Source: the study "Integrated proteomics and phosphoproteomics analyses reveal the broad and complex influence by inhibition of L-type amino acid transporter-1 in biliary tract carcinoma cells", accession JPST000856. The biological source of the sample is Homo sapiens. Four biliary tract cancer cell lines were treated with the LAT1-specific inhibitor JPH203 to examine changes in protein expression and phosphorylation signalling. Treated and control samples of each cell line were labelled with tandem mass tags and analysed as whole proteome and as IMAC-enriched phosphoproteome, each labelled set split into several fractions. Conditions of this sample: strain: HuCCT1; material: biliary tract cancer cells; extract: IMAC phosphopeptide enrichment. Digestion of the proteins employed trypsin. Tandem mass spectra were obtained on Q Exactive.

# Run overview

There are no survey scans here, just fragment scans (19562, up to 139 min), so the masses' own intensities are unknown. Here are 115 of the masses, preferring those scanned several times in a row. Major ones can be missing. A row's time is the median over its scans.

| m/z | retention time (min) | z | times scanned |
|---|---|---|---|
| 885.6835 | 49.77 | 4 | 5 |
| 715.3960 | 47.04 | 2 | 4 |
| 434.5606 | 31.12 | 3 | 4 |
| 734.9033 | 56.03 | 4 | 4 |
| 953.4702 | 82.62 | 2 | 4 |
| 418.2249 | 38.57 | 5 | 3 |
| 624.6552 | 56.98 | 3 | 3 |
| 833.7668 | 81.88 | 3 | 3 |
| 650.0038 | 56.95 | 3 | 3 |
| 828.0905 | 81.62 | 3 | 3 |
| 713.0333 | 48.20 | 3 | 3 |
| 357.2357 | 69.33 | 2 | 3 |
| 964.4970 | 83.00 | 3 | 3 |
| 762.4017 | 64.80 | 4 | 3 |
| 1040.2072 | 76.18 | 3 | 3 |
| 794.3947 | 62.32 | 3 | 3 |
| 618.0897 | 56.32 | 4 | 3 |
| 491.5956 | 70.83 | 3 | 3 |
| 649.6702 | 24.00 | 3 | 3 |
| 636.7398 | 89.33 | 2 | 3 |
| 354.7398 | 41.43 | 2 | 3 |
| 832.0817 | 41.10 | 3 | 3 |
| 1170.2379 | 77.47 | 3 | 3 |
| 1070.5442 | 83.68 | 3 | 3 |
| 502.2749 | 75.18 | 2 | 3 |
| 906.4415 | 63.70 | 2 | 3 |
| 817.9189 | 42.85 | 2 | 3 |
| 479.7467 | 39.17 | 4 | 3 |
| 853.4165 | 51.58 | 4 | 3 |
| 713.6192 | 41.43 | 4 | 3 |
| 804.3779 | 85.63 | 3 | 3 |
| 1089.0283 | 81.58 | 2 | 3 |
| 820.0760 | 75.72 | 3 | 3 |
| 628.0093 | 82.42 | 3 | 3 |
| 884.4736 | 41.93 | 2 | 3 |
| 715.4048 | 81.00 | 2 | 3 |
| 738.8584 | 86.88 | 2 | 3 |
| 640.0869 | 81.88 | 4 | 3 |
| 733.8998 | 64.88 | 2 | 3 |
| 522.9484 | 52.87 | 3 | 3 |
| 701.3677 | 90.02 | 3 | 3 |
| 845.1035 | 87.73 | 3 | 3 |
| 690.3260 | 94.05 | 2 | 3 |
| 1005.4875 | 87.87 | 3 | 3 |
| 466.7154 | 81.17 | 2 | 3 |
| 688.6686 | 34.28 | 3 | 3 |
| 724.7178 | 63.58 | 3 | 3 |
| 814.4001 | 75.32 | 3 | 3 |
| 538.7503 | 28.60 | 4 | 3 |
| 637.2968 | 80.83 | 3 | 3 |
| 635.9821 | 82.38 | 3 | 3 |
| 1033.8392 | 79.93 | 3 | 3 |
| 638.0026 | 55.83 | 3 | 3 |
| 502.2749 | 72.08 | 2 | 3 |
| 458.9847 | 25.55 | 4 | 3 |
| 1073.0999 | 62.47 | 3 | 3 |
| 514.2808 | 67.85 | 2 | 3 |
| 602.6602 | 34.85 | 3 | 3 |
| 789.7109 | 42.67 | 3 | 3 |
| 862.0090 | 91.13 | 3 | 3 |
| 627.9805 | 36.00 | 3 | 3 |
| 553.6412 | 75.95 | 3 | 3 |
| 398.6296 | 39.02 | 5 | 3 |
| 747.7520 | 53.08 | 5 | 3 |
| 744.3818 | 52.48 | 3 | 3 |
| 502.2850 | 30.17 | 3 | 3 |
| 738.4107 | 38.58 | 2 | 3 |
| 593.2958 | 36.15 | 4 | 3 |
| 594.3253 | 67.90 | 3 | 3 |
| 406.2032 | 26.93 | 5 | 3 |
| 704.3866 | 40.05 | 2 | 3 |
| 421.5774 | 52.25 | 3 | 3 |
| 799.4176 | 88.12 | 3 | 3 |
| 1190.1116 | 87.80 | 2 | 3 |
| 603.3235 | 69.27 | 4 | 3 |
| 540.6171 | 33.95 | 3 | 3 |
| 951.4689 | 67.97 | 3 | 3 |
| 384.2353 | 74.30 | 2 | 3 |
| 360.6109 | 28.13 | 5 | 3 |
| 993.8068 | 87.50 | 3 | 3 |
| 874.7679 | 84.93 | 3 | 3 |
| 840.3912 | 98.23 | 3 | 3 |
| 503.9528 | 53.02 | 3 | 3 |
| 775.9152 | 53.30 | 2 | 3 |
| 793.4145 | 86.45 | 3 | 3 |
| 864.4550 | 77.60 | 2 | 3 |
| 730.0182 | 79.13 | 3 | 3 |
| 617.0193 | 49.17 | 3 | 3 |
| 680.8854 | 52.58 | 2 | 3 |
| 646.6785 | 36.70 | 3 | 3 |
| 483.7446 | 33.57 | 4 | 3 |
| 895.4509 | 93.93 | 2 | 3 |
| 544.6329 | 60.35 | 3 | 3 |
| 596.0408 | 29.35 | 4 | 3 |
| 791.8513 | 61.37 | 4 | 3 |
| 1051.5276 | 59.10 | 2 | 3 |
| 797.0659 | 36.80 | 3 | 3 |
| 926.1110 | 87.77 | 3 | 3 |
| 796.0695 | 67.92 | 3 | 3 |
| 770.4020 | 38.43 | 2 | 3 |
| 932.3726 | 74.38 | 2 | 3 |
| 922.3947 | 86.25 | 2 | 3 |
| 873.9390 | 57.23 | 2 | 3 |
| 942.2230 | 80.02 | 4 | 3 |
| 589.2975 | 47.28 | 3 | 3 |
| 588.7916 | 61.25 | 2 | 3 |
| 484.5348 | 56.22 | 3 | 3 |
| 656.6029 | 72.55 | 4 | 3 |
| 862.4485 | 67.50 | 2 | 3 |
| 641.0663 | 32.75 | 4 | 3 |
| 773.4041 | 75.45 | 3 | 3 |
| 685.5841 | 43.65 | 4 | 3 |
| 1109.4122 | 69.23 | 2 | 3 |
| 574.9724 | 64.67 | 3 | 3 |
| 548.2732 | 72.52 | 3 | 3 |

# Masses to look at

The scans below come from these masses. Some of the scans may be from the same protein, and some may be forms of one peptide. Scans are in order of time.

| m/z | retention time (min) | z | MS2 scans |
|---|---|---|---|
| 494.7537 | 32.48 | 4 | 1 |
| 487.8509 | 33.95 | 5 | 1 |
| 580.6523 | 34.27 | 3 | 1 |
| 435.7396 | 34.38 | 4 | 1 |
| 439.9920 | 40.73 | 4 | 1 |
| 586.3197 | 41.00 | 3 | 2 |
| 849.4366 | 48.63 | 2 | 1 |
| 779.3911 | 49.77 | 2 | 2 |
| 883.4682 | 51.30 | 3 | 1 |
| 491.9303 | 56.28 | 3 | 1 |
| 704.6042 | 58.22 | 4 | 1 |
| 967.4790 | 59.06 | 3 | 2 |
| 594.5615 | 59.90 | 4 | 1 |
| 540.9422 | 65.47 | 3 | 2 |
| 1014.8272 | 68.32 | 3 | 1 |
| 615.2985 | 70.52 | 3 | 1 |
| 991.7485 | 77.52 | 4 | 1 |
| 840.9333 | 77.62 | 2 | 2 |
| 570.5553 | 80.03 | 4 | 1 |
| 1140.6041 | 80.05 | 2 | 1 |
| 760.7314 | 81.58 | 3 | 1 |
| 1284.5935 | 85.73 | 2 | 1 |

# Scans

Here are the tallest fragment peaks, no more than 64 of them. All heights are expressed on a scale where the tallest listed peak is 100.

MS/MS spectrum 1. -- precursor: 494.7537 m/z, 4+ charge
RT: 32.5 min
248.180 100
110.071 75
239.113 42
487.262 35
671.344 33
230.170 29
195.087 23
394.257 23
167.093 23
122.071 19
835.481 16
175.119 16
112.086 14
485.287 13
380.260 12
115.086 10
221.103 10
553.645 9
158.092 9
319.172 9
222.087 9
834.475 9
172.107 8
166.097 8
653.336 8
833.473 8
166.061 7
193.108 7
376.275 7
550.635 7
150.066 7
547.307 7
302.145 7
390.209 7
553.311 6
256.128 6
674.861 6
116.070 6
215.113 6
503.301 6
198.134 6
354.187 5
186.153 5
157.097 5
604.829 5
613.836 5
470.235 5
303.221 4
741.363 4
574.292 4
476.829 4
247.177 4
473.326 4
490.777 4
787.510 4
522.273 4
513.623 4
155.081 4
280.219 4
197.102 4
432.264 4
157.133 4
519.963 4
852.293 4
Annotated peaks:
m/z 175.119: y1 +R
m/z 319.172: y3 +SG
m/z 390.209: y4 +A
m/z 487.262: y5 +P
m/z 574.292: y6 +S
m/z 671.344: y7 +P
m/z 613.836: y13²⁺
m/z 653.336: b10²⁺
m/z 158.092: y1-NH3
m/z 215.113: y2-NH3
m/z 302.145: y3-NH3
m/z 470.235: y5-NH3
m/z 741.363: y8-NH3
m/z 604.829: y13-H2O²⁺
m/z 256.128: internal SPA
m/z 110.071: immonium H
m/z 112.086: immonium R-NH3
m/z 230.170: cleaved tag
Best hit: [TMT6plex]-T[Phospho]HTTALAGRSPSPASGR 75%; alternatively [TMT6plex]-THT[Phospho]TALAGRSPSPASGR 5%; alternatively [TMT6plex]-THTTALAGRS[Phospho]PSPASGR 5%
Localization is not certain.
Protein: Serine/arginine repetitive matrix protein 2 (SRRM2, Q9UQ35)

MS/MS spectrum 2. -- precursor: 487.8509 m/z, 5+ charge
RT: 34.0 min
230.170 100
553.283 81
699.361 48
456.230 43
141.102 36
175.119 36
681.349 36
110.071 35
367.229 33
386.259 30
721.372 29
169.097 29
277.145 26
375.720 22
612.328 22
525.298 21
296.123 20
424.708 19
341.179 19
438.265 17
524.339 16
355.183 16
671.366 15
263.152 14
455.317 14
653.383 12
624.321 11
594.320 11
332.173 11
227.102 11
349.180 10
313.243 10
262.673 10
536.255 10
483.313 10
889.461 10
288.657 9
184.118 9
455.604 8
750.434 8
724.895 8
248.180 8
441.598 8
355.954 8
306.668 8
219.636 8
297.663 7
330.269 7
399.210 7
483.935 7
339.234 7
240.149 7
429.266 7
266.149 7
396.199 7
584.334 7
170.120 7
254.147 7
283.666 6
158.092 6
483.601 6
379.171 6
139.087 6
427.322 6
Annotated peaks:
m/z 175.119: y1 +R
m/z 399.210: y3 +SH
m/z 456.230: y4 +G
m/z 553.283: y5 +P
m/z 277.145: y5²⁺
m/z 624.321: y6 +A
m/z 721.372: y7 +P
m/z 889.461: y9 +PA
m/z 367.229: b1 +[TMT6plex]-H
m/z 184.118: b1²⁺
m/z 438.265: b2 +A
m/z 219.636: b2²⁺
m/z 525.298: b3 +S
m/z 263.152: b3²⁺
m/z 612.328: b4 +S
m/z 306.668: b4²⁺
m/z 699.361: b5 +S
m/z 158.092: y1-NH3
m/z 536.255: y5-NH3
m/z 254.147: b3-H2O²⁺
m/z 594.320: b4-H2O
m/z 297.663: b4-H2O²⁺
m/z 681.349: b5-H2O
m/z 341.179: b5-H2O²⁺
m/z 724.895: b10-H3PO4²⁺
m/z 339.234: a1
m/z 584.334: a4
m/z 671.366: a5
m/z 141.102: internal PA-CO
m/z 169.097: internal PA
m/z 227.102: internal PE
m/z 266.149: internal PAP
m/z 379.171: internal PGSH
m/z 427.322: internal PK[TMT6plex]-CO
m/z 455.317: internal PK[TMT6plex]
m/z 110.071: immonium H
m/z 230.170: cleaved tag
Best hit: [TMT6plex]-HASSSPES[Phospho]PK[TMT6plex]PAPAPGSHR 80%; alternatively [TMT6plex]-HASSS[Phospho]PESPK[TMT6plex]PAPAPGSHR 20%
Localization is not certain.
Protein: Serine/arginine repetitive matrix protein 2 (SRRM2, Q9UQ35)

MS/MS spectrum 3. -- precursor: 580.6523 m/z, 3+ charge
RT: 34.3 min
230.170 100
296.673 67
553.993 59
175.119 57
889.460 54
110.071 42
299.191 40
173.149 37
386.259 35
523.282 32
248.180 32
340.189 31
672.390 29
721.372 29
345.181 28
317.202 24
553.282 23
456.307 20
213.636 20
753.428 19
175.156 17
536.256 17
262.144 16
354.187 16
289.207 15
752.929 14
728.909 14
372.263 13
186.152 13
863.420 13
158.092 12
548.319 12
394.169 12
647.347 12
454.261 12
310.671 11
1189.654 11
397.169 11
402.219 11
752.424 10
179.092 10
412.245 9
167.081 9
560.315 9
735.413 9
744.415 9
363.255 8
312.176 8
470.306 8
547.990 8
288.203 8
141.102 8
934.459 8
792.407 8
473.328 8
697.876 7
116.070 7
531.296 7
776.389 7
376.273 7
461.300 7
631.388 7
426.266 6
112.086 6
Annotated peaks:
m/z 175.119: y1 +R
m/z 312.176: y2 +H
m/z 553.282: y5 +PGS
m/z 721.372: y7 +PA
m/z 792.407: y8 +A
m/z 889.460: y9 +P
m/z 672.390: y11²⁺ +PK[TMT6plex]
m/z 397.169: b1 +[TMT6plex]-S[Phospho]
m/z 158.092: y1-NH3
m/z 536.256: y5-NH3
m/z 461.300: b5-H3PO4²⁺
m/z 547.990: p-H3PO4³⁺
m/z 110.071: immonium H
m/z 112.086: immonium R-NH3
m/z 230.170: cleaved tag
Best hit: [TMT6plex]-S[Phospho]PK[TMT6plex]PAPAPGSHR 99%
Protein: Serine/arginine repetitive matrix protein 2 (SRRM2, Q9UQ35)

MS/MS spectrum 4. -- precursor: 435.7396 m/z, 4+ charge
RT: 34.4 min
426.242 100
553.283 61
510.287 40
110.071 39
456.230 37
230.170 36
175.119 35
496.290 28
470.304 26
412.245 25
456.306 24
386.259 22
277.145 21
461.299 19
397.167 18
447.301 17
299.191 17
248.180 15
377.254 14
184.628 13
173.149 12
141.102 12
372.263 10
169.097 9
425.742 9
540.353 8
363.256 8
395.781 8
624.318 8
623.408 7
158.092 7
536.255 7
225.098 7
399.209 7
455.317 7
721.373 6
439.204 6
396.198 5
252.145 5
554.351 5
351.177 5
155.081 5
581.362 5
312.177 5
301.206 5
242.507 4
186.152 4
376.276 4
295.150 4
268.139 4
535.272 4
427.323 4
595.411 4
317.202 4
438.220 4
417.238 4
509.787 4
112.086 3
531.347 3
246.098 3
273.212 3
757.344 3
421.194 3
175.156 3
Same neutral mass as scan 3, at another charge and at about the same time. Recurring here: scan 3's b1, y1, y2, y5 and y7.
Annotated peaks:
m/z 175.119: y1 +R
m/z 312.177: y2 +H
m/z 399.209: y3 +S
m/z 456.230: y4 +G
m/z 553.283: y5 +P
m/z 277.145: y5²⁺
m/z 624.318: y6 +A
m/z 721.373: y7 +P
m/z 397.167: b1 +[TMT6plex]-S[Phospho]
m/z 426.242: b3²⁺ +PK[TMT6plex]
m/z 510.287: b5²⁺ +PA
m/z 158.092: y1-NH3
m/z 295.150: y2-NH3
m/z 438.220: y4-H2O
m/z 439.204: y4-NH3
m/z 535.272: y5-H2O
m/z 536.255: y5-NH3
m/z 268.139: y5-H2O²⁺
m/z 377.254: b3-H3PO4²⁺
m/z 417.238: b3-H2O²⁺
m/z 461.299: b5-H3PO4²⁺
m/z 141.102: internal PA-CO
m/z 155.081: internal PG
m/z 169.097: internal PA
m/z 225.098: internal SH
m/z 427.323: internal PK[TMT6plex]-CO
m/z 455.317: internal PK[TMT6plex]
m/z 623.408: internal PK[TMT6plex]PA
m/z 110.071: immonium H
m/z 112.086: immonium R-NH3
m/z 230.170: cleaved tag
Best hit: [TMT6plex]-S[Phospho]PK[TMT6plex]PAPAPGSHR 99%
Protein: Serine/arginine repetitive matrix protein 2 (SRRM2, Q9UQ35)

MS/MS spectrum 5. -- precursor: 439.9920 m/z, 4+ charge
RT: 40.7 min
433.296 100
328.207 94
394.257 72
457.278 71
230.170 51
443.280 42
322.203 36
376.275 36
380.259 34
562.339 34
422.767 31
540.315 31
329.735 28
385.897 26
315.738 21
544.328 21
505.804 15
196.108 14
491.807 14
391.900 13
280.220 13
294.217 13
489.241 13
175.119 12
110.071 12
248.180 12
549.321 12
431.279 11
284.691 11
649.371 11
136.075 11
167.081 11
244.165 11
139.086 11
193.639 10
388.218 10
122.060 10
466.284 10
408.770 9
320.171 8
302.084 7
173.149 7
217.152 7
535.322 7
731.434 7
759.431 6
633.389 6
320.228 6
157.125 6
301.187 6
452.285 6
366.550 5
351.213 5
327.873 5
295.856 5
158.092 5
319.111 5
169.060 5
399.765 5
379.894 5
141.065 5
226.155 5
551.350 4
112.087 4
Annotated peaks:
m/z 376.275: y1 +K[TMT6plex]
m/z 433.296: y2 +G
m/z 217.152: y2²⁺
m/z 562.339: y3 +E
m/z 649.371: y4 +S
m/z 294.217: b1²⁺ +[TMT6plex]-K[TMT6plex]
m/z 329.735: b2²⁺ +A
m/z 394.257: b3²⁺ +E
m/z 422.767: b4²⁺ +G
m/z 544.328: y3-H2O
m/z 457.278: b5-H3PO4²⁺
m/z 505.804: b6-H3PO4²⁺
m/z 549.321: b7-H3PO4²⁺
m/z 230.170: cleaved tag
Best hit: [TMT6plex]-K[TMT6plex]AEGS[Phospho]PSEGK[TMT6plex] 99%
Protein: Ribosome-binding protein 1 (RRBP1, Q9P2E9)

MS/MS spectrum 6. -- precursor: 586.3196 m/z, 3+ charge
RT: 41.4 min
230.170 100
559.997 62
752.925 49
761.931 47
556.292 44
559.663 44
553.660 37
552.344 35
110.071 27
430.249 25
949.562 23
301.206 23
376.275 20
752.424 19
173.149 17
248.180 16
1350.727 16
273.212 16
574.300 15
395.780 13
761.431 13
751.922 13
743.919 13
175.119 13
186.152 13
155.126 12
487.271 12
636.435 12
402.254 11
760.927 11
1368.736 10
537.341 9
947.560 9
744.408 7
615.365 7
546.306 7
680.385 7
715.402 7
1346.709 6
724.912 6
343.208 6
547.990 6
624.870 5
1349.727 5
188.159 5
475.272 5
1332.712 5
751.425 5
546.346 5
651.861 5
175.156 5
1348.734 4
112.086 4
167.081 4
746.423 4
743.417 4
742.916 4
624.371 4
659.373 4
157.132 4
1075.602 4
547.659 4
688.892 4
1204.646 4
Annotated peaks:
m/z 376.275: y1 +K[TMT6plex]
m/z 395.780: y3²⁺ +GK[TMT6plex]
m/z 552.344: y6²⁺ +PSE
m/z 301.206: b1 +[TMT6plex]-A
m/z 430.249: b2 +E
m/z 487.271: b3 +G
m/z 615.365: y8-H3PO4²⁺
m/z 556.292: b4-H3PO4
m/z 273.212: a1
m/z 402.254: a2
m/z 553.660: p-H3PO4³⁺
m/z 230.170: cleaved tag
Best hit: [TMT6plex]-AEGS[Phospho]PSEGK[TMT6plex]K[TMT6plex] 95%
Protein: Ribosome-binding protein 1 (RRBP1, Q9P2E9)

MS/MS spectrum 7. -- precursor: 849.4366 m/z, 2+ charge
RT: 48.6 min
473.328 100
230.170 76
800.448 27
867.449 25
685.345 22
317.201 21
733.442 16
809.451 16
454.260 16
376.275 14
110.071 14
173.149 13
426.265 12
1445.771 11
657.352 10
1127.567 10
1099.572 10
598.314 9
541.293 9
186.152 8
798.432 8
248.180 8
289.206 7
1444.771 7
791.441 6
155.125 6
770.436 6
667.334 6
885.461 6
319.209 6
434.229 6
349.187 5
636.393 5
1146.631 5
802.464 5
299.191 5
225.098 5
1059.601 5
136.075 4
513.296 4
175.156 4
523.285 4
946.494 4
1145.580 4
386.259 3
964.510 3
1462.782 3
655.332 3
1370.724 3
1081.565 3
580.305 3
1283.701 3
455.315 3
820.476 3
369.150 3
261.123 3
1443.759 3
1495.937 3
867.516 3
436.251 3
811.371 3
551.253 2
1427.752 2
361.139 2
Annotated peaks:
m/z 376.275: y1 +K[TMT6plex]
m/z 473.328: y2 +P
m/z 636.393: y3 +Y
m/z 733.442: y4 +P
m/z 317.201: b1 +[TMT6plex]-S
m/z 454.260: b2 +H
m/z 541.293: b3 +S
m/z 598.314: b4 +G
m/z 685.345: b5 +S
m/z 798.432: b6 +I
m/z 455.315: y2-H2O
m/z 802.464: y5-H3PO4
m/z 1059.601: y8-H3PO4
m/z 1146.631: y9-H3PO4
m/z 1283.701: y10-H3PO4
m/z 436.251: b2-H2O
m/z 523.285: b3-H2O
m/z 580.305: b4-H2O
m/z 667.334: b5-H2O
m/z 867.449: b7-H3PO4
m/z 434.229: b7-H3PO4²⁺
m/z 964.510: b8-H3PO4
m/z 1127.567: b9-H3PO4
m/z 289.206: a1
m/z 426.265: a2
m/z 513.296: a3
m/z 657.352: a5
m/z 770.436: a6
m/z 800.448: p-H3PO4²⁺
m/z 225.098: internal HS
m/z 261.123: internal PY
m/z 369.150: internal HSGS
m/z 110.071: immonium H
m/z 136.075: immonium Y
m/z 230.170: cleaved tag
Best hit: [TMT6plex]-SHSGSIS[Phospho]PYPK[TMT6plex] 99%
Protein: Serine/arginine repetitive matrix protein 2 (SRRM2, Q9UQ35)

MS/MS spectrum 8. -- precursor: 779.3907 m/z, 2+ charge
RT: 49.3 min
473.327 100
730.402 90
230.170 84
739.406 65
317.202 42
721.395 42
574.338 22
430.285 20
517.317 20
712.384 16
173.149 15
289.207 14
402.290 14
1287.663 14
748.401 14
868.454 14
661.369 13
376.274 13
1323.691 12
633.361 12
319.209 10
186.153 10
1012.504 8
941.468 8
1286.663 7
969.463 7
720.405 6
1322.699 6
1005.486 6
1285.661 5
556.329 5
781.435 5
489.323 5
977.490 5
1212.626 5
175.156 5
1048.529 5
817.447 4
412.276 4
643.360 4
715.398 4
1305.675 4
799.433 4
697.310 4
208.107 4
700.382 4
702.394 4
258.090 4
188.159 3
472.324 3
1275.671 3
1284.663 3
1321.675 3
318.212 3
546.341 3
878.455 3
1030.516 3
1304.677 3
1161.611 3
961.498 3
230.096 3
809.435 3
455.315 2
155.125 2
Annotated peaks:
m/z 376.274: y1 +K[TMT6plex]
m/z 473.327: y2 +P
m/z 633.361: y3 +C[Carbamidomethyl]
m/z 317.202: b1 +[TMT6plex]-S
m/z 430.285: b2 +L
m/z 517.317: b3 +S
m/z 574.338: b4 +G
m/z 661.369: b5 +S
m/z 455.315: y2-H2O
m/z 799.433: y5-H3PO4
m/z 1030.516: y8-H3PO4
m/z 412.276: b2-H2O
m/z 556.329: b4-H2O
m/z 643.360: b5-H2O
m/z 289.207: a1
m/z 402.290: a2
m/z 489.323: a3
m/z 546.341: a4
m/z 230.096: internal PC[Carbamidomethyl]-CO
m/z 258.090: internal PC[Carbamidomethyl]
m/z 230.170: cleaved tag
Best hit: [TMT6plex]-SLSGSS[Phospho]PC[Carbamidomethyl]PK[TMT6plex] 95%
Protein: Serine/arginine repetitive matrix protein 2 (SRRM2, Q9UQ35)

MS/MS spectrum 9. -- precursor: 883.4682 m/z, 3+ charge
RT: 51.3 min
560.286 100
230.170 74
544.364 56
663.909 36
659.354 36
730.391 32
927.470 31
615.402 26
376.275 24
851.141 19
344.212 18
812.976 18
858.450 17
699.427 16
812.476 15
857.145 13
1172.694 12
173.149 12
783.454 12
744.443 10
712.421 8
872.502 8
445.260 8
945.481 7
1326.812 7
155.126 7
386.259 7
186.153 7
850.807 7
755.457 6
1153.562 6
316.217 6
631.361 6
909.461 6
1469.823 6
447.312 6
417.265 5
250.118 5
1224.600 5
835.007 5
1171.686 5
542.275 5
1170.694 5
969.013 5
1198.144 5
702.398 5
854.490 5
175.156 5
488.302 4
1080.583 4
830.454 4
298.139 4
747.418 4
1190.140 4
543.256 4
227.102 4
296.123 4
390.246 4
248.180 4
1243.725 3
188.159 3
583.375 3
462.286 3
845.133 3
Annotated peaks:
m/z 376.275: y1 +K[TMT6plex]
m/z 447.312: y2 +A
m/z 544.364: y3 +P
m/z 615.402: y4 +A
m/z 744.443: y5 +E
m/z 872.502: y6 +Q
m/z 1326.812: y8 +PK[TMT6plex]
m/z 663.909: y8²⁺
m/z 699.427: y9²⁺ +A
m/z 812.476: y11²⁺ +PE
m/z 344.212: b1 +[TMT6plex]-N
m/z 445.260: b2 +T
m/z 560.286: b3 +D
m/z 659.354: b4 +V
m/z 730.391: b5 +A
m/z 858.450: b6 +Q
m/z 854.490: y6-H2O
m/z 542.275: b3-H2O
m/z 543.256: b3-NH3
m/z 927.470: b7-H3PO4
m/z 1153.562: b9-H3PO4
m/z 1224.600: b10-H3PO4
m/z 316.217: a1
m/z 417.265: a2
m/z 631.361: a4
m/z 702.398: a5
m/z 830.454: a6
m/z 850.807: p-H3PO4³⁺
m/z 227.102: internal PE
m/z 298.139: internal PEA
m/z 583.375: internal PK[TMT6plex]Q
m/z 712.421: internal PK[TMT6plex]QE
m/z 783.454: internal PK[TMT6plex]QEA
m/z 230.170: cleaved tag
m/z 812.976: y11²⁺ iso1
m/z 851.141: p-H3PO4³⁺ iso1
Best hit: [TMT6plex]-NTDVAQS[Phospho]PEAPK[TMT6plex]QEAPAK[TMT6plex] 99%
Protein: Ribosome-binding protein 1 (RRBP1, Q9P2E9)

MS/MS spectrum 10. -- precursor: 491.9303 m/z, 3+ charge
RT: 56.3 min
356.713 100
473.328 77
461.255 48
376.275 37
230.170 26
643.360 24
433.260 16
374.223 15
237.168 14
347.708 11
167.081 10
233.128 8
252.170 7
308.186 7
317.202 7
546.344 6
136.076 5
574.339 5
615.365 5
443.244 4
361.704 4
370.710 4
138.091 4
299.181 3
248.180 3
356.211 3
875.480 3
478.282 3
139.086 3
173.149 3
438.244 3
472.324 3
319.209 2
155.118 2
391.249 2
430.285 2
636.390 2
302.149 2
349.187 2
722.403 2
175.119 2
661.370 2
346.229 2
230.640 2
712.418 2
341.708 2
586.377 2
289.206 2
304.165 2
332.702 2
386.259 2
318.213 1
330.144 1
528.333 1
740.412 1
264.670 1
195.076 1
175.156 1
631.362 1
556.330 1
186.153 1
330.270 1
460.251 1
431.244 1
Compared with scan 7, this peptide measures about 224.09 Da lighter. The peaks in common include scan 7's b1, y1, y2 and y3. Shifted by that mass: that scan's b4 to 374.223 (b2 here), b5 to 461.255 (b3 here), b6 to 574.339 (b4 here).
Annotated peaks:
m/z 376.275: y1 +K[TMT6plex]
m/z 473.328: y2 +P
m/z 237.168: y2²⁺
m/z 636.390: y3 +Y
m/z 317.202: b1 +[TMT6plex]-S
m/z 374.223: b2 +G
m/z 461.255: b3 +S
m/z 574.339: b4 +I
m/z 356.211: b2-H2O
m/z 443.244: b3-H2O
m/z 556.330: b4-H2O
m/z 643.360: b5-H3PO4
m/z 740.412: b6-H3PO4
m/z 289.206: a1
m/z 346.229: a2
m/z 433.260: a3
m/z 546.344: a4
m/z 136.076: immonium Y
m/z 230.170: cleaved tag
Best hit: [TMT6plex]-SGSIS[Phospho]PYPK[TMT6plex] 99%
Protein: Serine/arginine repetitive matrix protein 2 (SRRM2, Q9UQ35)

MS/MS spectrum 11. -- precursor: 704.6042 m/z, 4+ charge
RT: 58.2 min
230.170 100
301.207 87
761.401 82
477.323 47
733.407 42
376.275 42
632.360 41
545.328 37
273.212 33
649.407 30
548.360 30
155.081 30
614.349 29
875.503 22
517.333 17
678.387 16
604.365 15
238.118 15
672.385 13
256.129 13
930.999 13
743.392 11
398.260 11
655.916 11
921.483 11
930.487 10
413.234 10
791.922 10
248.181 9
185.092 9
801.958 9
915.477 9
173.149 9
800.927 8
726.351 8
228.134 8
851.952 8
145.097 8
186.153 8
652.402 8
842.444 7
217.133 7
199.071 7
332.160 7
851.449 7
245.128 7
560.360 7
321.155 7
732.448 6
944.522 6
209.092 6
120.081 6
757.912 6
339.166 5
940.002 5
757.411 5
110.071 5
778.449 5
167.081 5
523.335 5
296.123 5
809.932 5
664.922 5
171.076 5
Annotated peaks:
m/z 376.275: y1 +K[TMT6plex]
m/z 477.323: y2 +T
m/z 548.360: y3 +A
m/z 649.407: y4 +T
m/z 778.449: y5 +E
m/z 875.503: y6 +P
m/z 301.207: b1 +[TMT6plex]-A
m/z 398.260: b2 +P
m/z 545.328: b3 +F
m/z 632.360: b4 +S
m/z 761.401: b5 +E
m/z 915.477: b7 +PG
m/z 944.522: y7-H3PO4
m/z 757.411: y12-H3PO4²⁺
m/z 800.927: y13-H3PO4²⁺
m/z 851.449: y14-H3PO4²⁺
m/z 930.487: y16-H3PO4²⁺
m/z 614.349: b4-H2O
m/z 743.392: b5-H2O
m/z 273.212: a1
m/z 517.333: a3
m/z 604.365: a4
m/z 733.407: a5
m/z 155.081: internal PG
m/z 167.081: internal PS-H2O
m/z 185.092: internal PS
m/z 217.133: internal PF-CO
m/z 238.118: internal PGT-H2O
m/z 245.128: internal PF
m/z 256.129: internal PGT
m/z 332.160: internal PFS
m/z 120.081: immonium F
m/z 230.170: cleaved tag
m/z 757.912: y12-H3PO4²⁺ iso1
m/z 851.952: y14-H3PO4²⁺ iso1
Best hit: [TMT6plex]-APFSEPGTTSTQRPSS[Phospho]PETATK[TMT6plex] 80%; alternatively [TMT6plex]-APFSEPGTTSTQRPS[Phospho]SPETATK[TMT6plex] 10%; alternatively [TMT6plex]-APFSEPGTTST[Phospho]QRPSSPETATK[TMT6plex] 5%
Localization is not certain.
Protein: Serine/arginine repetitive matrix protein 2 (SRRM2, Q9UQ35)

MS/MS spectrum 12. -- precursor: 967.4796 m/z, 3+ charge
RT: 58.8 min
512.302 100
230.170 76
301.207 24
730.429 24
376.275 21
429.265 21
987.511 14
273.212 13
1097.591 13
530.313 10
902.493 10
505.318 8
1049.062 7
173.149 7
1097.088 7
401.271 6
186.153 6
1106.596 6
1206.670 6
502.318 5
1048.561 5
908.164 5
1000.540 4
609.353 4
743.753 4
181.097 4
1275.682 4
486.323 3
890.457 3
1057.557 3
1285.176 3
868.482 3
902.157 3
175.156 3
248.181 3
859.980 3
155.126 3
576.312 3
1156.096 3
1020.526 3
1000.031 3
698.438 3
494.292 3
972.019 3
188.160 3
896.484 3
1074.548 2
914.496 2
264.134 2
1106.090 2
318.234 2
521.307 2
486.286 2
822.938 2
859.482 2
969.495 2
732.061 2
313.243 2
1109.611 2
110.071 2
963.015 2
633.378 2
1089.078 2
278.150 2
Annotated peaks:
m/z 376.275: y1 +K[TMT6plex]
m/z 505.318: y2 +E
m/z 633.378: y3 +Q
m/z 730.429: y4 +P
m/z 890.457: y5 +C[Carbamidomethyl]
m/z 987.511: y6 +P
m/z 1074.548: y7 +S
m/z 301.207: b1 +[TMT6plex]-A
m/z 429.265: b2 +Q
m/z 969.495: y6-H2O
m/z 822.938: y11-H3PO4²⁺
m/z 1000.031: y15-H3PO4²⁺
m/z 1048.561: y16-H3PO4²⁺
m/z 1097.088: y17-H3PO4²⁺
m/z 512.302: b3-H3PO4
m/z 609.353: b4-H3PO4
m/z 273.212: a1
m/z 401.271: a2
m/z 502.318: internal GSK[TMT6plex]
m/z 230.170: cleaved tag
m/z 1000.540: y15-H3PO4²⁺ iso1
m/z 1049.062: y16-H3PO4²⁺ iso1
m/z 1097.591: y17-H3PO4²⁺ iso1
Best hit: [TMT6plex]-AQT[Phospho]PPGPSLS[Phospho]GSK[TMT6plex]SPC[Carbamidomethyl]PQEK[TMT6plex] 45%; alternatively [TMT6plex]-AQT[Phospho]PPGPSLSGS[Phospho]K[TMT6plex]SPC[Carbamidomethyl]PQEK[TMT6plex] 30%; alternatively [TMT6plex]-AQT[Phospho]PPGPSLSGSK[TMT6plex]S[Phospho]PC[Carbamidomethyl]PQEK[TMT6plex] 15%; alternatively [TMT6plex]-AQT[Phospho]PPGPS[Phospho]LSGSK[TMT6plex]SPC[Carbamidomethyl]PQEK[TMT6plex] 5%
Localization is not certain.
Protein: Serine/arginine repetitive matrix protein 2 (SRRM2, Q9UQ35)

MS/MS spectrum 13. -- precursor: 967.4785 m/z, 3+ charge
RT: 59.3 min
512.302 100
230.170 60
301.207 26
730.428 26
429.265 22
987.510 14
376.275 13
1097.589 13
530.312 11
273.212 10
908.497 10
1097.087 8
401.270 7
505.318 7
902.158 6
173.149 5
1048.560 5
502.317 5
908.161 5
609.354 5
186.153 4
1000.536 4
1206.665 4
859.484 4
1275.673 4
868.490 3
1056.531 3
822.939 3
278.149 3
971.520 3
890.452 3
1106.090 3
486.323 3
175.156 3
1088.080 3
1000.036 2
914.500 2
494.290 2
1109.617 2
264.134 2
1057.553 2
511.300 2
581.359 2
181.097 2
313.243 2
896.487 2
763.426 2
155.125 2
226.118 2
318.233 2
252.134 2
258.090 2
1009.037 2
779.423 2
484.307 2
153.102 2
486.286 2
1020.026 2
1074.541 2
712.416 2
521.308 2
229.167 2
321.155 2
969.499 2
Annotated peaks:
m/z 376.275: y1 +K[TMT6plex]
m/z 505.318: y2 +E
m/z 730.428: y4 +PQ
m/z 890.452: y5 +C[Carbamidomethyl]
m/z 987.510: y6 +P
m/z 1074.541: y7 +S
m/z 301.207: b1 +[TMT6plex]-A
m/z 429.265: b2 +Q
m/z 712.416: y4-H2O
m/z 969.499: y6-H2O
m/z 1056.531: y7-H2O
m/z 779.423: y10-H3PO4²⁺
m/z 822.939: y11-H3PO4²⁺
m/z 971.520: y14-H3PO4²⁺
m/z 1000.036: y15-H3PO4²⁺
m/z 1048.560: y16-H3PO4²⁺
m/z 1097.087: y17-H3PO4²⁺
m/z 512.302: b3-H3PO4
m/z 609.354: b4-H3PO4
m/z 763.426: b6-H3PO4
m/z 273.212: a1
m/z 401.270: a2
m/z 226.118: internal PQ
m/z 252.134: internal PPG
m/z 258.090: internal PC[Carbamidomethyl]
m/z 230.170: cleaved tag
m/z 1000.536: y15-H3PO4²⁺ iso1
m/z 1097.589: y17-H3PO4²⁺ iso1
Best hit: [TMT6plex]-AQT[Phospho]PPGPSLSGS[Phospho]K[TMT6plex]SPC[Carbamidomethyl]PQEK[TMT6plex] 55%; alternatively [TMT6plex]-AQT[Phospho]PPGPSLSGSK[TMT6plex]S[Phospho]PC[Carbamidomethyl]PQEK[TMT6plex] 35%; alternatively [TMT6plex]-AQT[Phospho]PPGPSLS[Phospho]GSK[TMT6plex]SPC[Carbamidomethyl]PQEK[TMT6plex] 5%
Localization is not certain.
Protein: Serine/arginine repetitive matrix protein 2 (SRRM2, Q9UQ35)

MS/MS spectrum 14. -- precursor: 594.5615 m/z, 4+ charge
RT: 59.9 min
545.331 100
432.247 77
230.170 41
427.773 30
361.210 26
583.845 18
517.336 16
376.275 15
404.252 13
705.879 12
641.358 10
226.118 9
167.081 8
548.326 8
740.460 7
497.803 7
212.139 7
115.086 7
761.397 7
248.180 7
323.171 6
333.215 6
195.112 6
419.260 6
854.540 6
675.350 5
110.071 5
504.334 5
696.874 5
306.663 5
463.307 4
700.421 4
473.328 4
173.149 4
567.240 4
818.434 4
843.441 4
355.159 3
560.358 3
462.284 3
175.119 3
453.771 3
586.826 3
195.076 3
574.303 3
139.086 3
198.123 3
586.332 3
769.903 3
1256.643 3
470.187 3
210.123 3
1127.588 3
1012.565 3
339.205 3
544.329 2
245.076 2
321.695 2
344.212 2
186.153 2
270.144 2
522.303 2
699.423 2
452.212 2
Annotated peaks:
m/z 376.275: y1 +K[TMT6plex]
m/z 504.334: y2 +Q
m/z 854.540: y5 +PPR
m/z 427.773: y5²⁺
m/z 361.210: b1 +[TMT6plex]-M
m/z 432.247: b2 +A
m/z 545.331: b3 +L
m/z 740.460: y4-NH3
m/z 419.260: y5-NH3²⁺
m/z 462.284: y6-H3PO4²⁺
m/z 497.803: y7-H3PO4²⁺
m/z 548.326: y8-H3PO4²⁺
m/z 583.845: y9-H3PO4²⁺
m/z 641.358: y10-H3PO4²⁺
m/z 705.879: y11-H3PO4²⁺
m/z 769.903: y12-H3PO4²⁺
m/z 818.434: y13-H3PO4²⁺
m/z 333.215: a1
m/z 404.252: a2
m/z 517.336: a3
m/z 195.112: internal PP
m/z 198.123: internal PQ-CO
m/z 226.118: internal PQ
m/z 245.076: internal ED
m/z 323.171: internal PPQ
m/z 355.159: internal PQE
m/z 452.212: internal PPQE
m/z 470.187: internal PQED
m/z 567.240: internal PPQED
m/z 230.170: cleaved tag
Best hit: [TMT6plex]-MALPPQEDATAS[Phospho]PPRQK[TMT6plex] 99%
Protein: Serine/arginine repetitive matrix protein 2 (SRRM2, Q9UQ35)

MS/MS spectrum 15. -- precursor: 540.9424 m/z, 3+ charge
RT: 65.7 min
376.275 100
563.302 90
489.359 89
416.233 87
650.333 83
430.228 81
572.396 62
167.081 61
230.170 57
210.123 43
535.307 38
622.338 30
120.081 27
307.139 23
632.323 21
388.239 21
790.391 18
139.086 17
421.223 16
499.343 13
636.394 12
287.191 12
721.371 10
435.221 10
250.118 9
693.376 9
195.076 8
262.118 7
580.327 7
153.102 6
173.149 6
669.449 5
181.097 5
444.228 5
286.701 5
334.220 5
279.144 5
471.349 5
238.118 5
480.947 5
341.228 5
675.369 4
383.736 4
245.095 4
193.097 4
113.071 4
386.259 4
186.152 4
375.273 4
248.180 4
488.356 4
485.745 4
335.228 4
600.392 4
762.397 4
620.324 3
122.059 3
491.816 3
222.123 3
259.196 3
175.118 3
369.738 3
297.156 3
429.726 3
Annotated peaks:
m/z 376.275: y1 +K[TMT6plex]
m/z 489.359: y2 +L
m/z 636.394: y3 +M[Oxidation]
m/z 287.191: b1 +[TMT6plex]-G
m/z 416.233: b2 +E
m/z 563.302: b3 +F
m/z 650.333: b4 +S
m/z 721.371: b5 +A
m/z 471.349: y2-H2O
m/z 572.396: y3-CH4SO
m/z 669.449: y4-CH4SO
m/z 632.323: b4-H2O
m/z 790.391: b6-H3PO4
m/z 259.196: a1
m/z 388.239: a2
m/z 535.307: a3
m/z 622.338: a4
m/z 693.376: a5
m/z 245.095: internal PM[Oxidation]
m/z 120.081: immonium F
m/z 230.170: cleaved tag
Best hit: [TMT6plex]-GEFSAS[Phospho]PM[Oxidation]LK[TMT6plex] 99%
Protein: Serine/arginine repetitive matrix protein 2 (SRRM2, Q9UQ35)

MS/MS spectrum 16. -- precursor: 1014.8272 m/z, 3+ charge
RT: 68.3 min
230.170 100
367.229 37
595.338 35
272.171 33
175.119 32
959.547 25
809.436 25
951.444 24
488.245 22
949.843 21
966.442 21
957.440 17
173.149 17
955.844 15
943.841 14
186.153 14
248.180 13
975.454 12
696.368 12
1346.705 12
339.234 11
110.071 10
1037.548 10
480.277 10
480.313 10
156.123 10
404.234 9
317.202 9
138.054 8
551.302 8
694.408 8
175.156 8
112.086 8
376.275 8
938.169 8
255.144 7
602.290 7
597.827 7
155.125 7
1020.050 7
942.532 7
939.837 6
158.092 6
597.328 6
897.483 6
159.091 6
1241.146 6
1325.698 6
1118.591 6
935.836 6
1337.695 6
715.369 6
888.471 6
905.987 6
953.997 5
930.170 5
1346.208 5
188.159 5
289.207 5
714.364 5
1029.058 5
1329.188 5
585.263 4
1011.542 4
Annotated peaks:
m/z 175.119: y1 +R
m/z 488.245: y4 +PSE
m/z 602.290: y5 +N
m/z 959.547: y6 +K[TMT6plex]
m/z 480.277: y6²⁺
m/z 367.229: b1 +[TMT6plex]-H
m/z 480.313: b2 +L
m/z 595.338: b3 +D
m/z 694.408: b4 +V
m/z 809.436: b5 +D
m/z 1037.548: b7 +LD
m/z 597.328: b8²⁺ +R
m/z 158.092: y1-NH3
m/z 585.263: y5-NH3
m/z 339.234: a1
m/z 110.071: immonium H
m/z 112.086: immonium R-NH3
m/z 230.170: cleaved tag
m/z 597.827: b8²⁺ iso1
Best hit: [TMT6plex]-HLDVDLDRQSLS[Phospho]S[Phospho]IDK[TMT6plex]NPSER 50%; alternatively [TMT6plex]-HLDVDLDRQS[Phospho]LS[Phospho]SIDK[TMT6plex]NPSER 25%; alternatively [TMT6plex]-HLDVDLDRQS[Phospho]LSS[Phospho]IDK[TMT6plex]NPSER 20%
Localization is not certain.
Protein: Brefeldin A-inhibited guanine nucleotide-exchange protein 2 (ARFGEF2, Q9Y6D5)

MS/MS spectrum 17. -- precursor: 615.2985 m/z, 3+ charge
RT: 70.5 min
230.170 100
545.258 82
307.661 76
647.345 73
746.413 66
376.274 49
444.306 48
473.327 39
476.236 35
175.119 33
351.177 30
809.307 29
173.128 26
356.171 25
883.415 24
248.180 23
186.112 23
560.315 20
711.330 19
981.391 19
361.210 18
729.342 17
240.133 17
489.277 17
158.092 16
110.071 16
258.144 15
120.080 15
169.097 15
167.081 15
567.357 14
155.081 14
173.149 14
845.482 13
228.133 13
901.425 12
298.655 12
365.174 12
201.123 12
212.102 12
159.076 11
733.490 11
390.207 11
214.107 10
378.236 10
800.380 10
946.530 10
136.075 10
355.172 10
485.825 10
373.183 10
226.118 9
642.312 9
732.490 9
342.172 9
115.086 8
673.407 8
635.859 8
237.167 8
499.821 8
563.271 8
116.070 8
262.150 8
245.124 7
Annotated peaks:
m/z 175.119: y1 +R
m/z 262.150: y2 +S
m/z 390.207: y3 +Q
m/z 489.277: y4 +V
m/z 560.315: y5 +A
m/z 647.345: y6 +S
m/z 746.413: y7 +V
m/z 845.482: y8 +V
m/z 946.530: y9 +T
m/z 361.210: b1 +[TMT6plex]-M
m/z 476.236: b2 +D
m/z 158.092: y1-NH3
m/z 245.124: y2-NH3
m/z 373.183: y3-NH3
m/z 545.258: b3-H3PO4
m/z 642.312: b4-H3PO4
m/z 729.342: b5-H3PO4
m/z 809.307: b5-H2O
m/z 800.380: b6-H3PO4
m/z 901.425: b7-H3PO4
m/z 981.391: b7-H2O
m/z 240.133: internal VSA-H2O
m/z 258.144: internal VSA
m/z 230.170: cleaved tag
Best hit: [TMT6plex]-MDS[Phospho]PSATVVSAVQSR 90%; alternatively [TMT6plex]-MDSPS[Phospho]ATVVSAVQSR 10%
Localization is not certain.
Protein: Keratin, type II cytoskeletal 80 (KRT80, Q6KB66) (or a close relative), a common contaminant

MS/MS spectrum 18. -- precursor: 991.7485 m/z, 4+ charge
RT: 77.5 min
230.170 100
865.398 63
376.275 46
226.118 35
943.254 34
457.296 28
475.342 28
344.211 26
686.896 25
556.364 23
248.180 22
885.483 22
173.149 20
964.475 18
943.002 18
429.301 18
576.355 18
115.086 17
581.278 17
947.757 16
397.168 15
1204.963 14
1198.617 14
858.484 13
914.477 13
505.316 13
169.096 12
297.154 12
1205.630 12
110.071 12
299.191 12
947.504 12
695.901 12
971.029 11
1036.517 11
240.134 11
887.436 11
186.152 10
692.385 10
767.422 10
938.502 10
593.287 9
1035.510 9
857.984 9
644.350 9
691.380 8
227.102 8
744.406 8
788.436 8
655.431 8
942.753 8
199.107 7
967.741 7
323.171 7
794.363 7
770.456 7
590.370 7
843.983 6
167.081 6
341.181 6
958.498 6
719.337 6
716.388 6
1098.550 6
Annotated peaks:
m/z 376.275: y1 +K[TMT6plex]
m/z 475.342: y2 +V
m/z 590.370: y3 +D
m/z 344.211: b1 +[TMT6plex]-N
m/z 457.296: b2 +I
m/z 556.364: b3 +V
m/z 655.431: b4 +V
m/z 770.456: b5 +D
m/z 885.483: b6 +D
m/z 788.436: y5-H3PO4
m/z 695.901: y9-H3PO4²⁺
m/z 429.301: a2
m/z 230.170: cleaved tag
Best hit: [TMT6plex]-NIVVDDIT[Phospho]EQK[TMT6plex]PEPQDDGK[TMT6plex]STES[Phospho]DVK[TMT6plex] with an M+1 precursor 60%; alternatively [TMT6plex]-NIVVDDIT[Phospho]EQK[TMT6plex]PEPQDDGK[TMT6plex]S[Phospho]TESDVK[TMT6plex] with an M+1 precursor 15%; alternatively [TMT6plex]-NIVVDDIT[Phospho]EQK[TMT6plex]PEPQDDGK[TMT6plex]ST[Phospho]ESDVK[TMT6plex] with an M+1 precursor 15%
Localization is not certain.
Protein: Ribosomal biogenesis protein LAS1L (LAS1L, Q9Y4W2)

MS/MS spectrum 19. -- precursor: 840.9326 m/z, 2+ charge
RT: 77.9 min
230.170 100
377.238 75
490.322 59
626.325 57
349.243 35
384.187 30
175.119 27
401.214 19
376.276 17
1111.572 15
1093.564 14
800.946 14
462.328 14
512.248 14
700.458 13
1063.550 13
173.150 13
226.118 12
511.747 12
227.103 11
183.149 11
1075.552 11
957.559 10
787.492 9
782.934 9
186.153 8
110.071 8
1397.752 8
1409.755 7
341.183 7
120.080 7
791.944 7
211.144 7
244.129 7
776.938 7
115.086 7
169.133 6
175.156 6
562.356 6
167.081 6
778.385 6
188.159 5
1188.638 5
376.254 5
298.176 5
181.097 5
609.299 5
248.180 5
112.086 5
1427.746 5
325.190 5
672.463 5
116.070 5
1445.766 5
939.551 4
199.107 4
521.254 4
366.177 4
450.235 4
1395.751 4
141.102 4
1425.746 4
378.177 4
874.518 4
Annotated peaks:
m/z 175.119: y1 +R
m/z 401.214: y3 +PE
m/z 626.325: y5 +PQ
m/z 377.238: b1 +[TMT6plex]-F
m/z 490.322: b2 +L
m/z 700.458: b4 +PI
m/z 787.492: b5 +S
m/z 874.518: b6 +S
m/z 384.187: y3-NH3
m/z 512.248: y4-NH3
m/z 609.299: y5-NH3
m/z 1093.564: y10-H3PO4
m/z 957.559: b7-H3PO4
m/z 349.243: a1
m/z 462.328: a2
m/z 672.463: a4
m/z 791.944: p-H3PO4²⁺
m/z 183.149: internal LP-CO
m/z 199.107: internal PE-CO
m/z 211.144: internal LP
m/z 226.118: internal PQ
m/z 227.103: internal PE
m/z 298.176: internal PIS
m/z 112.086: immonium R-NH3
m/z 120.080: immonium F
m/z 230.170: cleaved tag
Best hit: [TMT6plex]-FLPISST[Phospho]PQPER 95%; alternatively [TMT6plex]-FLPISS[Phospho]TPQPER 5%
Localization is not certain.
Protein: Protein spire homolog 1 (SPIRE1, Q08AE8)

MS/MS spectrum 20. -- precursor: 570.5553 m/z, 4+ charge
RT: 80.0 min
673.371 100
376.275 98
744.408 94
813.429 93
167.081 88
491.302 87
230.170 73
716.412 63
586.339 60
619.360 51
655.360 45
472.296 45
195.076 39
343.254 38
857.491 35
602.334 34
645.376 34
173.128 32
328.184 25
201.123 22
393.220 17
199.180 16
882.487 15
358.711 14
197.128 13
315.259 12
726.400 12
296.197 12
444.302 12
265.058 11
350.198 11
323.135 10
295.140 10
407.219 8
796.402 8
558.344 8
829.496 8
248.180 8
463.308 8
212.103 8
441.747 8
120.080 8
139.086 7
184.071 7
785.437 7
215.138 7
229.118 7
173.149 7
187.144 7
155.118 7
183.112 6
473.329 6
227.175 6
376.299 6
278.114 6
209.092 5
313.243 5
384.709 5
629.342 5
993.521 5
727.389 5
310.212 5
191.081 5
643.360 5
Annotated peaks:
m/z 376.275: y1 +K[TMT6plex]
m/z 491.302: y2 +D
m/z 619.360: y3 +Q
m/z 716.412: y4 +P
m/z 358.711: y4²⁺
m/z 343.254: b1 +[TMT6plex]-L
m/z 472.296: b2 +E
m/z 586.339: b3 +N
m/z 673.371: b4 +S
m/z 744.408: b5 +A
m/z 857.491: b6 +L
m/z 602.334: y3-NH3
m/z 350.198: y4-NH3²⁺
m/z 785.437: y5-H3PO4
m/z 393.220: y5-H3PO4²⁺
m/z 882.487: y6-H3PO4
m/z 441.747: y6-H3PO4²⁺
m/z 655.360: b4-H2O
m/z 726.400: b5-H2O
m/z 315.259: a1
m/z 444.302: a2
m/z 558.344: a3
m/z 645.376: a4
m/z 829.496: a6
m/z 173.128: internal TV-CO
m/z 183.112: internal TV-H2O
m/z 187.144: internal LT-CO
m/z 197.128: internal LT-H2O
m/z 199.180: internal LL-CO
m/z 201.123: internal TV
m/z 215.138: internal LT
m/z 227.175: internal LL
m/z 229.118: internal VE
m/z 265.058: internal PS[Phospho]
m/z 230.170: cleaved tag
Best hit: [TMT6plex]-LENSALLTVEPS[Phospho]PQDK[TMT6plex] 99%
Protein: Tumor necrosis factor receptor superfamily member 21 (TNFRSF21, O75509)

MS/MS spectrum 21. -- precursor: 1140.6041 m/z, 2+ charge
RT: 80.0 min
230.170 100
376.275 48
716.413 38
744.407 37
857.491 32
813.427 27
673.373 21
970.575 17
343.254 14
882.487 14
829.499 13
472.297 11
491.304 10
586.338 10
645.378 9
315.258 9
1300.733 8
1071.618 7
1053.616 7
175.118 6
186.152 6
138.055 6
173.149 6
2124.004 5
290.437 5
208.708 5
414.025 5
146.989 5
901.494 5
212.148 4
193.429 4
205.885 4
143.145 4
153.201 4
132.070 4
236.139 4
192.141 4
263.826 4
Annotated peaks:
m/z 376.275: y1 +K[TMT6plex]
m/z 491.304: y2 +D
m/z 716.413: y4 +PQ
m/z 343.254: b1 +[TMT6plex]-L
m/z 472.297: b2 +E
m/z 586.338: b3 +N
m/z 673.373: b4 +S
m/z 744.407: b5 +A
m/z 857.491: b6 +L
m/z 970.575: b7 +L
m/z 1071.618: b8 +T
m/z 882.487: y6-H3PO4
m/z 1053.616: b8-H2O
m/z 315.258: a1
m/z 645.378: a4
m/z 829.499: a6
m/z 230.170: cleaved tag
Best hit: [TMT6plex]-LENSALLTVEPS[Phospho]PQDK[TMT6plex] with an M+1 precursor 99%
Protein: Tumor necrosis factor receptor superfamily member 21 (TNFRSF21, O75509)

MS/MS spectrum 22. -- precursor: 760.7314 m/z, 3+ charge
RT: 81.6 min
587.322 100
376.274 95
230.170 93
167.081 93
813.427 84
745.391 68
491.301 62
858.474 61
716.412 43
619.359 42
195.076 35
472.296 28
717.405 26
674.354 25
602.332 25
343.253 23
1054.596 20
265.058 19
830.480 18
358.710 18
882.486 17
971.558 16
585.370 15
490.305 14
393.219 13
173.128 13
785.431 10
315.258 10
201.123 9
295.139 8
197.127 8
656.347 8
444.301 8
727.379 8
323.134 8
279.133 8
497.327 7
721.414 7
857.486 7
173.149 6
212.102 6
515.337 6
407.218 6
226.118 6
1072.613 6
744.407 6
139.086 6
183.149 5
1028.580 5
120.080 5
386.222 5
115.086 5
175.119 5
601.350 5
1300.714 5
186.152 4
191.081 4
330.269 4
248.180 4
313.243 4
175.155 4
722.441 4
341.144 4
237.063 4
Against scan 20, this peptide measures about 0.98 Da heavier. Shared peaks include that scan's b1, b2, y1, y2, y3, y4 and y4²⁺. Shifted by that mass: scan 20's b3 to 587.322, b4 to 674.354, b5 to 745.391, b6 to 858.474.
Annotated peaks:
m/z 376.274: y1 +K[TMT6plex]
m/z 491.301: y2 +D
m/z 619.359: y3 +Q
m/z 716.412: y4 +P
m/z 358.710: y4²⁺
m/z 343.253: b1 +[TMT6plex]-L
m/z 472.296: b2 +E
m/z 587.322: b3 +N[Deamidated]
m/z 674.354: b4 +S
m/z 745.391: b5 +A
m/z 858.474: b6 +L
m/z 971.558: b7 +L
m/z 601.350: y3-H2O
m/z 602.332: y3-NH3
m/z 785.431: y5-H2O
m/z 393.219: y5-H2O²⁺
m/z 882.486: y6-H2O
m/z 656.347: b4-H2O
m/z 727.379: b5-H2O
m/z 1054.596: b8-H3PO4
m/z 315.258: a1
m/z 444.301: a2
m/z 830.480: a6
m/z 226.118: internal PQ
m/z 341.144: internal PQD
m/z 230.170: cleaved tag
Best hit: [TMT6plex]-LEN[Deamidated]SALLT[Phospho]VEPSPQDK[TMT6plex] 90%
Protein: Tumor necrosis factor receptor superfamily member 21 (TNFRSF21, O75509)

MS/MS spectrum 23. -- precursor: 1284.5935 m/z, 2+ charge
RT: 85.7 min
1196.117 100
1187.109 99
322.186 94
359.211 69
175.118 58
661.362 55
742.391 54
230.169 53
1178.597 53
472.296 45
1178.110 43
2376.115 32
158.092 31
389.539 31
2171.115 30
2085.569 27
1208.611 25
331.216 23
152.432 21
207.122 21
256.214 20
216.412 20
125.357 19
Annotated peaks:
m/z 175.118: y1 +R
m/z 322.186: y2 +F
m/z 661.362: y5 +PLE
m/z 359.211: b1 +[TMT6plex]-E
m/z 472.296: b2 +L
m/z 158.092: y1-NH3
m/z 742.391: b5-H3PO4
m/z 331.216: a1
m/z 230.169: cleaved tag
Best hit: [TMT6plex]-ELSNS[Phospho]PLRENSFGS[Phospho]PLEFR 65%; alternatively [TMT6plex]-ELS[Phospho]NSPLRENSFGS[Phospho]PLEFR 10%; alternatively [TMT6plex]-ELSNSPLRENS[Phospho]FGS[Phospho]PLEFR 5%; alternatively [TMT6plex]-ELSNS[Phospho]PLRENS[Phospho]FGSPLEFR 5%
Localization is not certain.
Protein: Serine/arginine repetitive matrix protein 2 (SRRM2, Q9UQ35)

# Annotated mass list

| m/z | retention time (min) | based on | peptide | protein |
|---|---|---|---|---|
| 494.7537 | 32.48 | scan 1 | [TMT6plex]-T[Phospho]HTTALAGRSPSPASGR (site uncertain) | SRRM2 |
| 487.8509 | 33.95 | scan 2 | [TMT6plex]-HASSSPES[Phospho]PK[TMT6plex]PAPAPGSHR (site uncertain) | SRRM2 |
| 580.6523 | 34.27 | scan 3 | [TMT6plex]-S[Phospho]PK[TMT6plex]PAPAPGSHR | SRRM2 |
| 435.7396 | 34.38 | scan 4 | [TMT6plex]-S[Phospho]PK[TMT6plex]PAPAPGSHR | SRRM2 |
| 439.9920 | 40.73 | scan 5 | [TMT6plex]-K[TMT6plex]AEGS[Phospho]PSEGK[TMT6plex] | RRBP1 |
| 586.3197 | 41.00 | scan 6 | [TMT6plex]-AEGS[Phospho]PSEGK[TMT6plex]K[TMT6plex] | RRBP1 |
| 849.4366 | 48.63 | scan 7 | [TMT6plex]-SHSGSIS[Phospho]PYPK[TMT6plex] | SRRM2 |
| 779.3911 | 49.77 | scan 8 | [TMT6plex]-SLSGSS[Phospho]PC[Carbamidomethyl]PK[TMT6plex] | SRRM2 |
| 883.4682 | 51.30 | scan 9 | [TMT6plex]-NTDVAQS[Phospho]PEAPK[TMT6plex]QEAPAK[TMT6plex] | RRBP1 |
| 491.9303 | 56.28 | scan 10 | [TMT6plex]-SGSIS[Phospho]PYPK[TMT6plex] | SRRM2 |
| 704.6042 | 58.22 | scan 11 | [TMT6plex]-APFSEPGTTSTQRPSS[Phospho]PETATK[TMT6plex] (site uncertain) | SRRM2 |
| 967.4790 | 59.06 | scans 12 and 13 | [TMT6plex]-AQT[Phospho]PPGPSLSGS[Phospho]K[TMT6plex]SPC[Carbamidomethyl]PQEK[TMT6plex] (site uncertain) | SRRM2 |
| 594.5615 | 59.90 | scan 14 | [TMT6plex]-MALPPQEDATAS[Phospho]PPRQK[TMT6plex] | SRRM2 |
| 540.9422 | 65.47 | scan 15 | [TMT6plex]-GEFSAS[Phospho]PM[Oxidation]LK[TMT6plex] | SRRM2 |
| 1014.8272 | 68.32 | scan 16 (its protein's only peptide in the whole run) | [TMT6plex]-HLDVDLDRQSLS[Phospho]S[Phospho]IDK[TMT6plex]NPSER (site uncertain) | ARFGEF2 (rests on one peptide) |
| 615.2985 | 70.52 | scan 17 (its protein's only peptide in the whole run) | [TMT6plex]-MDS[Phospho]PSATVVSAVQSR (site uncertain) | KRT80 (or a close relative), a contaminant (rests on one peptide) |
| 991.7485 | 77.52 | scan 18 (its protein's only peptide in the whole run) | [TMT6plex]-NIVVDDIT[Phospho]EQK[TMT6plex]PEPQDDGK[TMT6plex]STES[Phospho]DVK[TMT6plex] with an M+1 precursor (site uncertain) | LAS1L (rests on one peptide) |
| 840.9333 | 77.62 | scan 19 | [TMT6plex]-FLPISST[Phospho]PQPER (site uncertain) | SPIRE1 |
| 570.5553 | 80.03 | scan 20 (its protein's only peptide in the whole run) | [TMT6plex]-LENSALLTVEPS[Phospho]PQDK[TMT6plex] | TNFRSF21 (rests on one peptide) |
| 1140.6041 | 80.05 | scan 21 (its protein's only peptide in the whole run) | [TMT6plex]-LENSALLTVEPS[Phospho]PQDK[TMT6plex] with an M+1 precursor | TNFRSF21 (rests on one peptide) |
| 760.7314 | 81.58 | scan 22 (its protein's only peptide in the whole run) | [TMT6plex]-LEN[Deamidated]SALLT[Phospho]VEPSPQDK[TMT6plex] | TNFRSF21 (rests on one peptide) |
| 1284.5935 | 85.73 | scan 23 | [TMT6plex]-ELSNS[Phospho]PLRENSFGS[Phospho]PLEFR (site uncertain) | SRRM2 |

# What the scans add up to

- Scans 1, 2, 3, 4, 7, 8, 10, 11, 12, 13, 14, 15 and 23: 11 peptides of Serine/arginine repetitive matrix protein 2 (SRRM2, Q9UQ35). These scans cover residues 286-302, 308-329, 433-451, 778-787, 988-998, 1001-1020, 1119-1128, 1168-1184 and 1316-1334 of its 2752 residues.
- Scans 5, 6 and 9: 3 peptides of Ribosome-binding protein 1 (RRBP1, Q9P2E9). These scans cover residues 569-579 and 609-626 of its 1410 residues.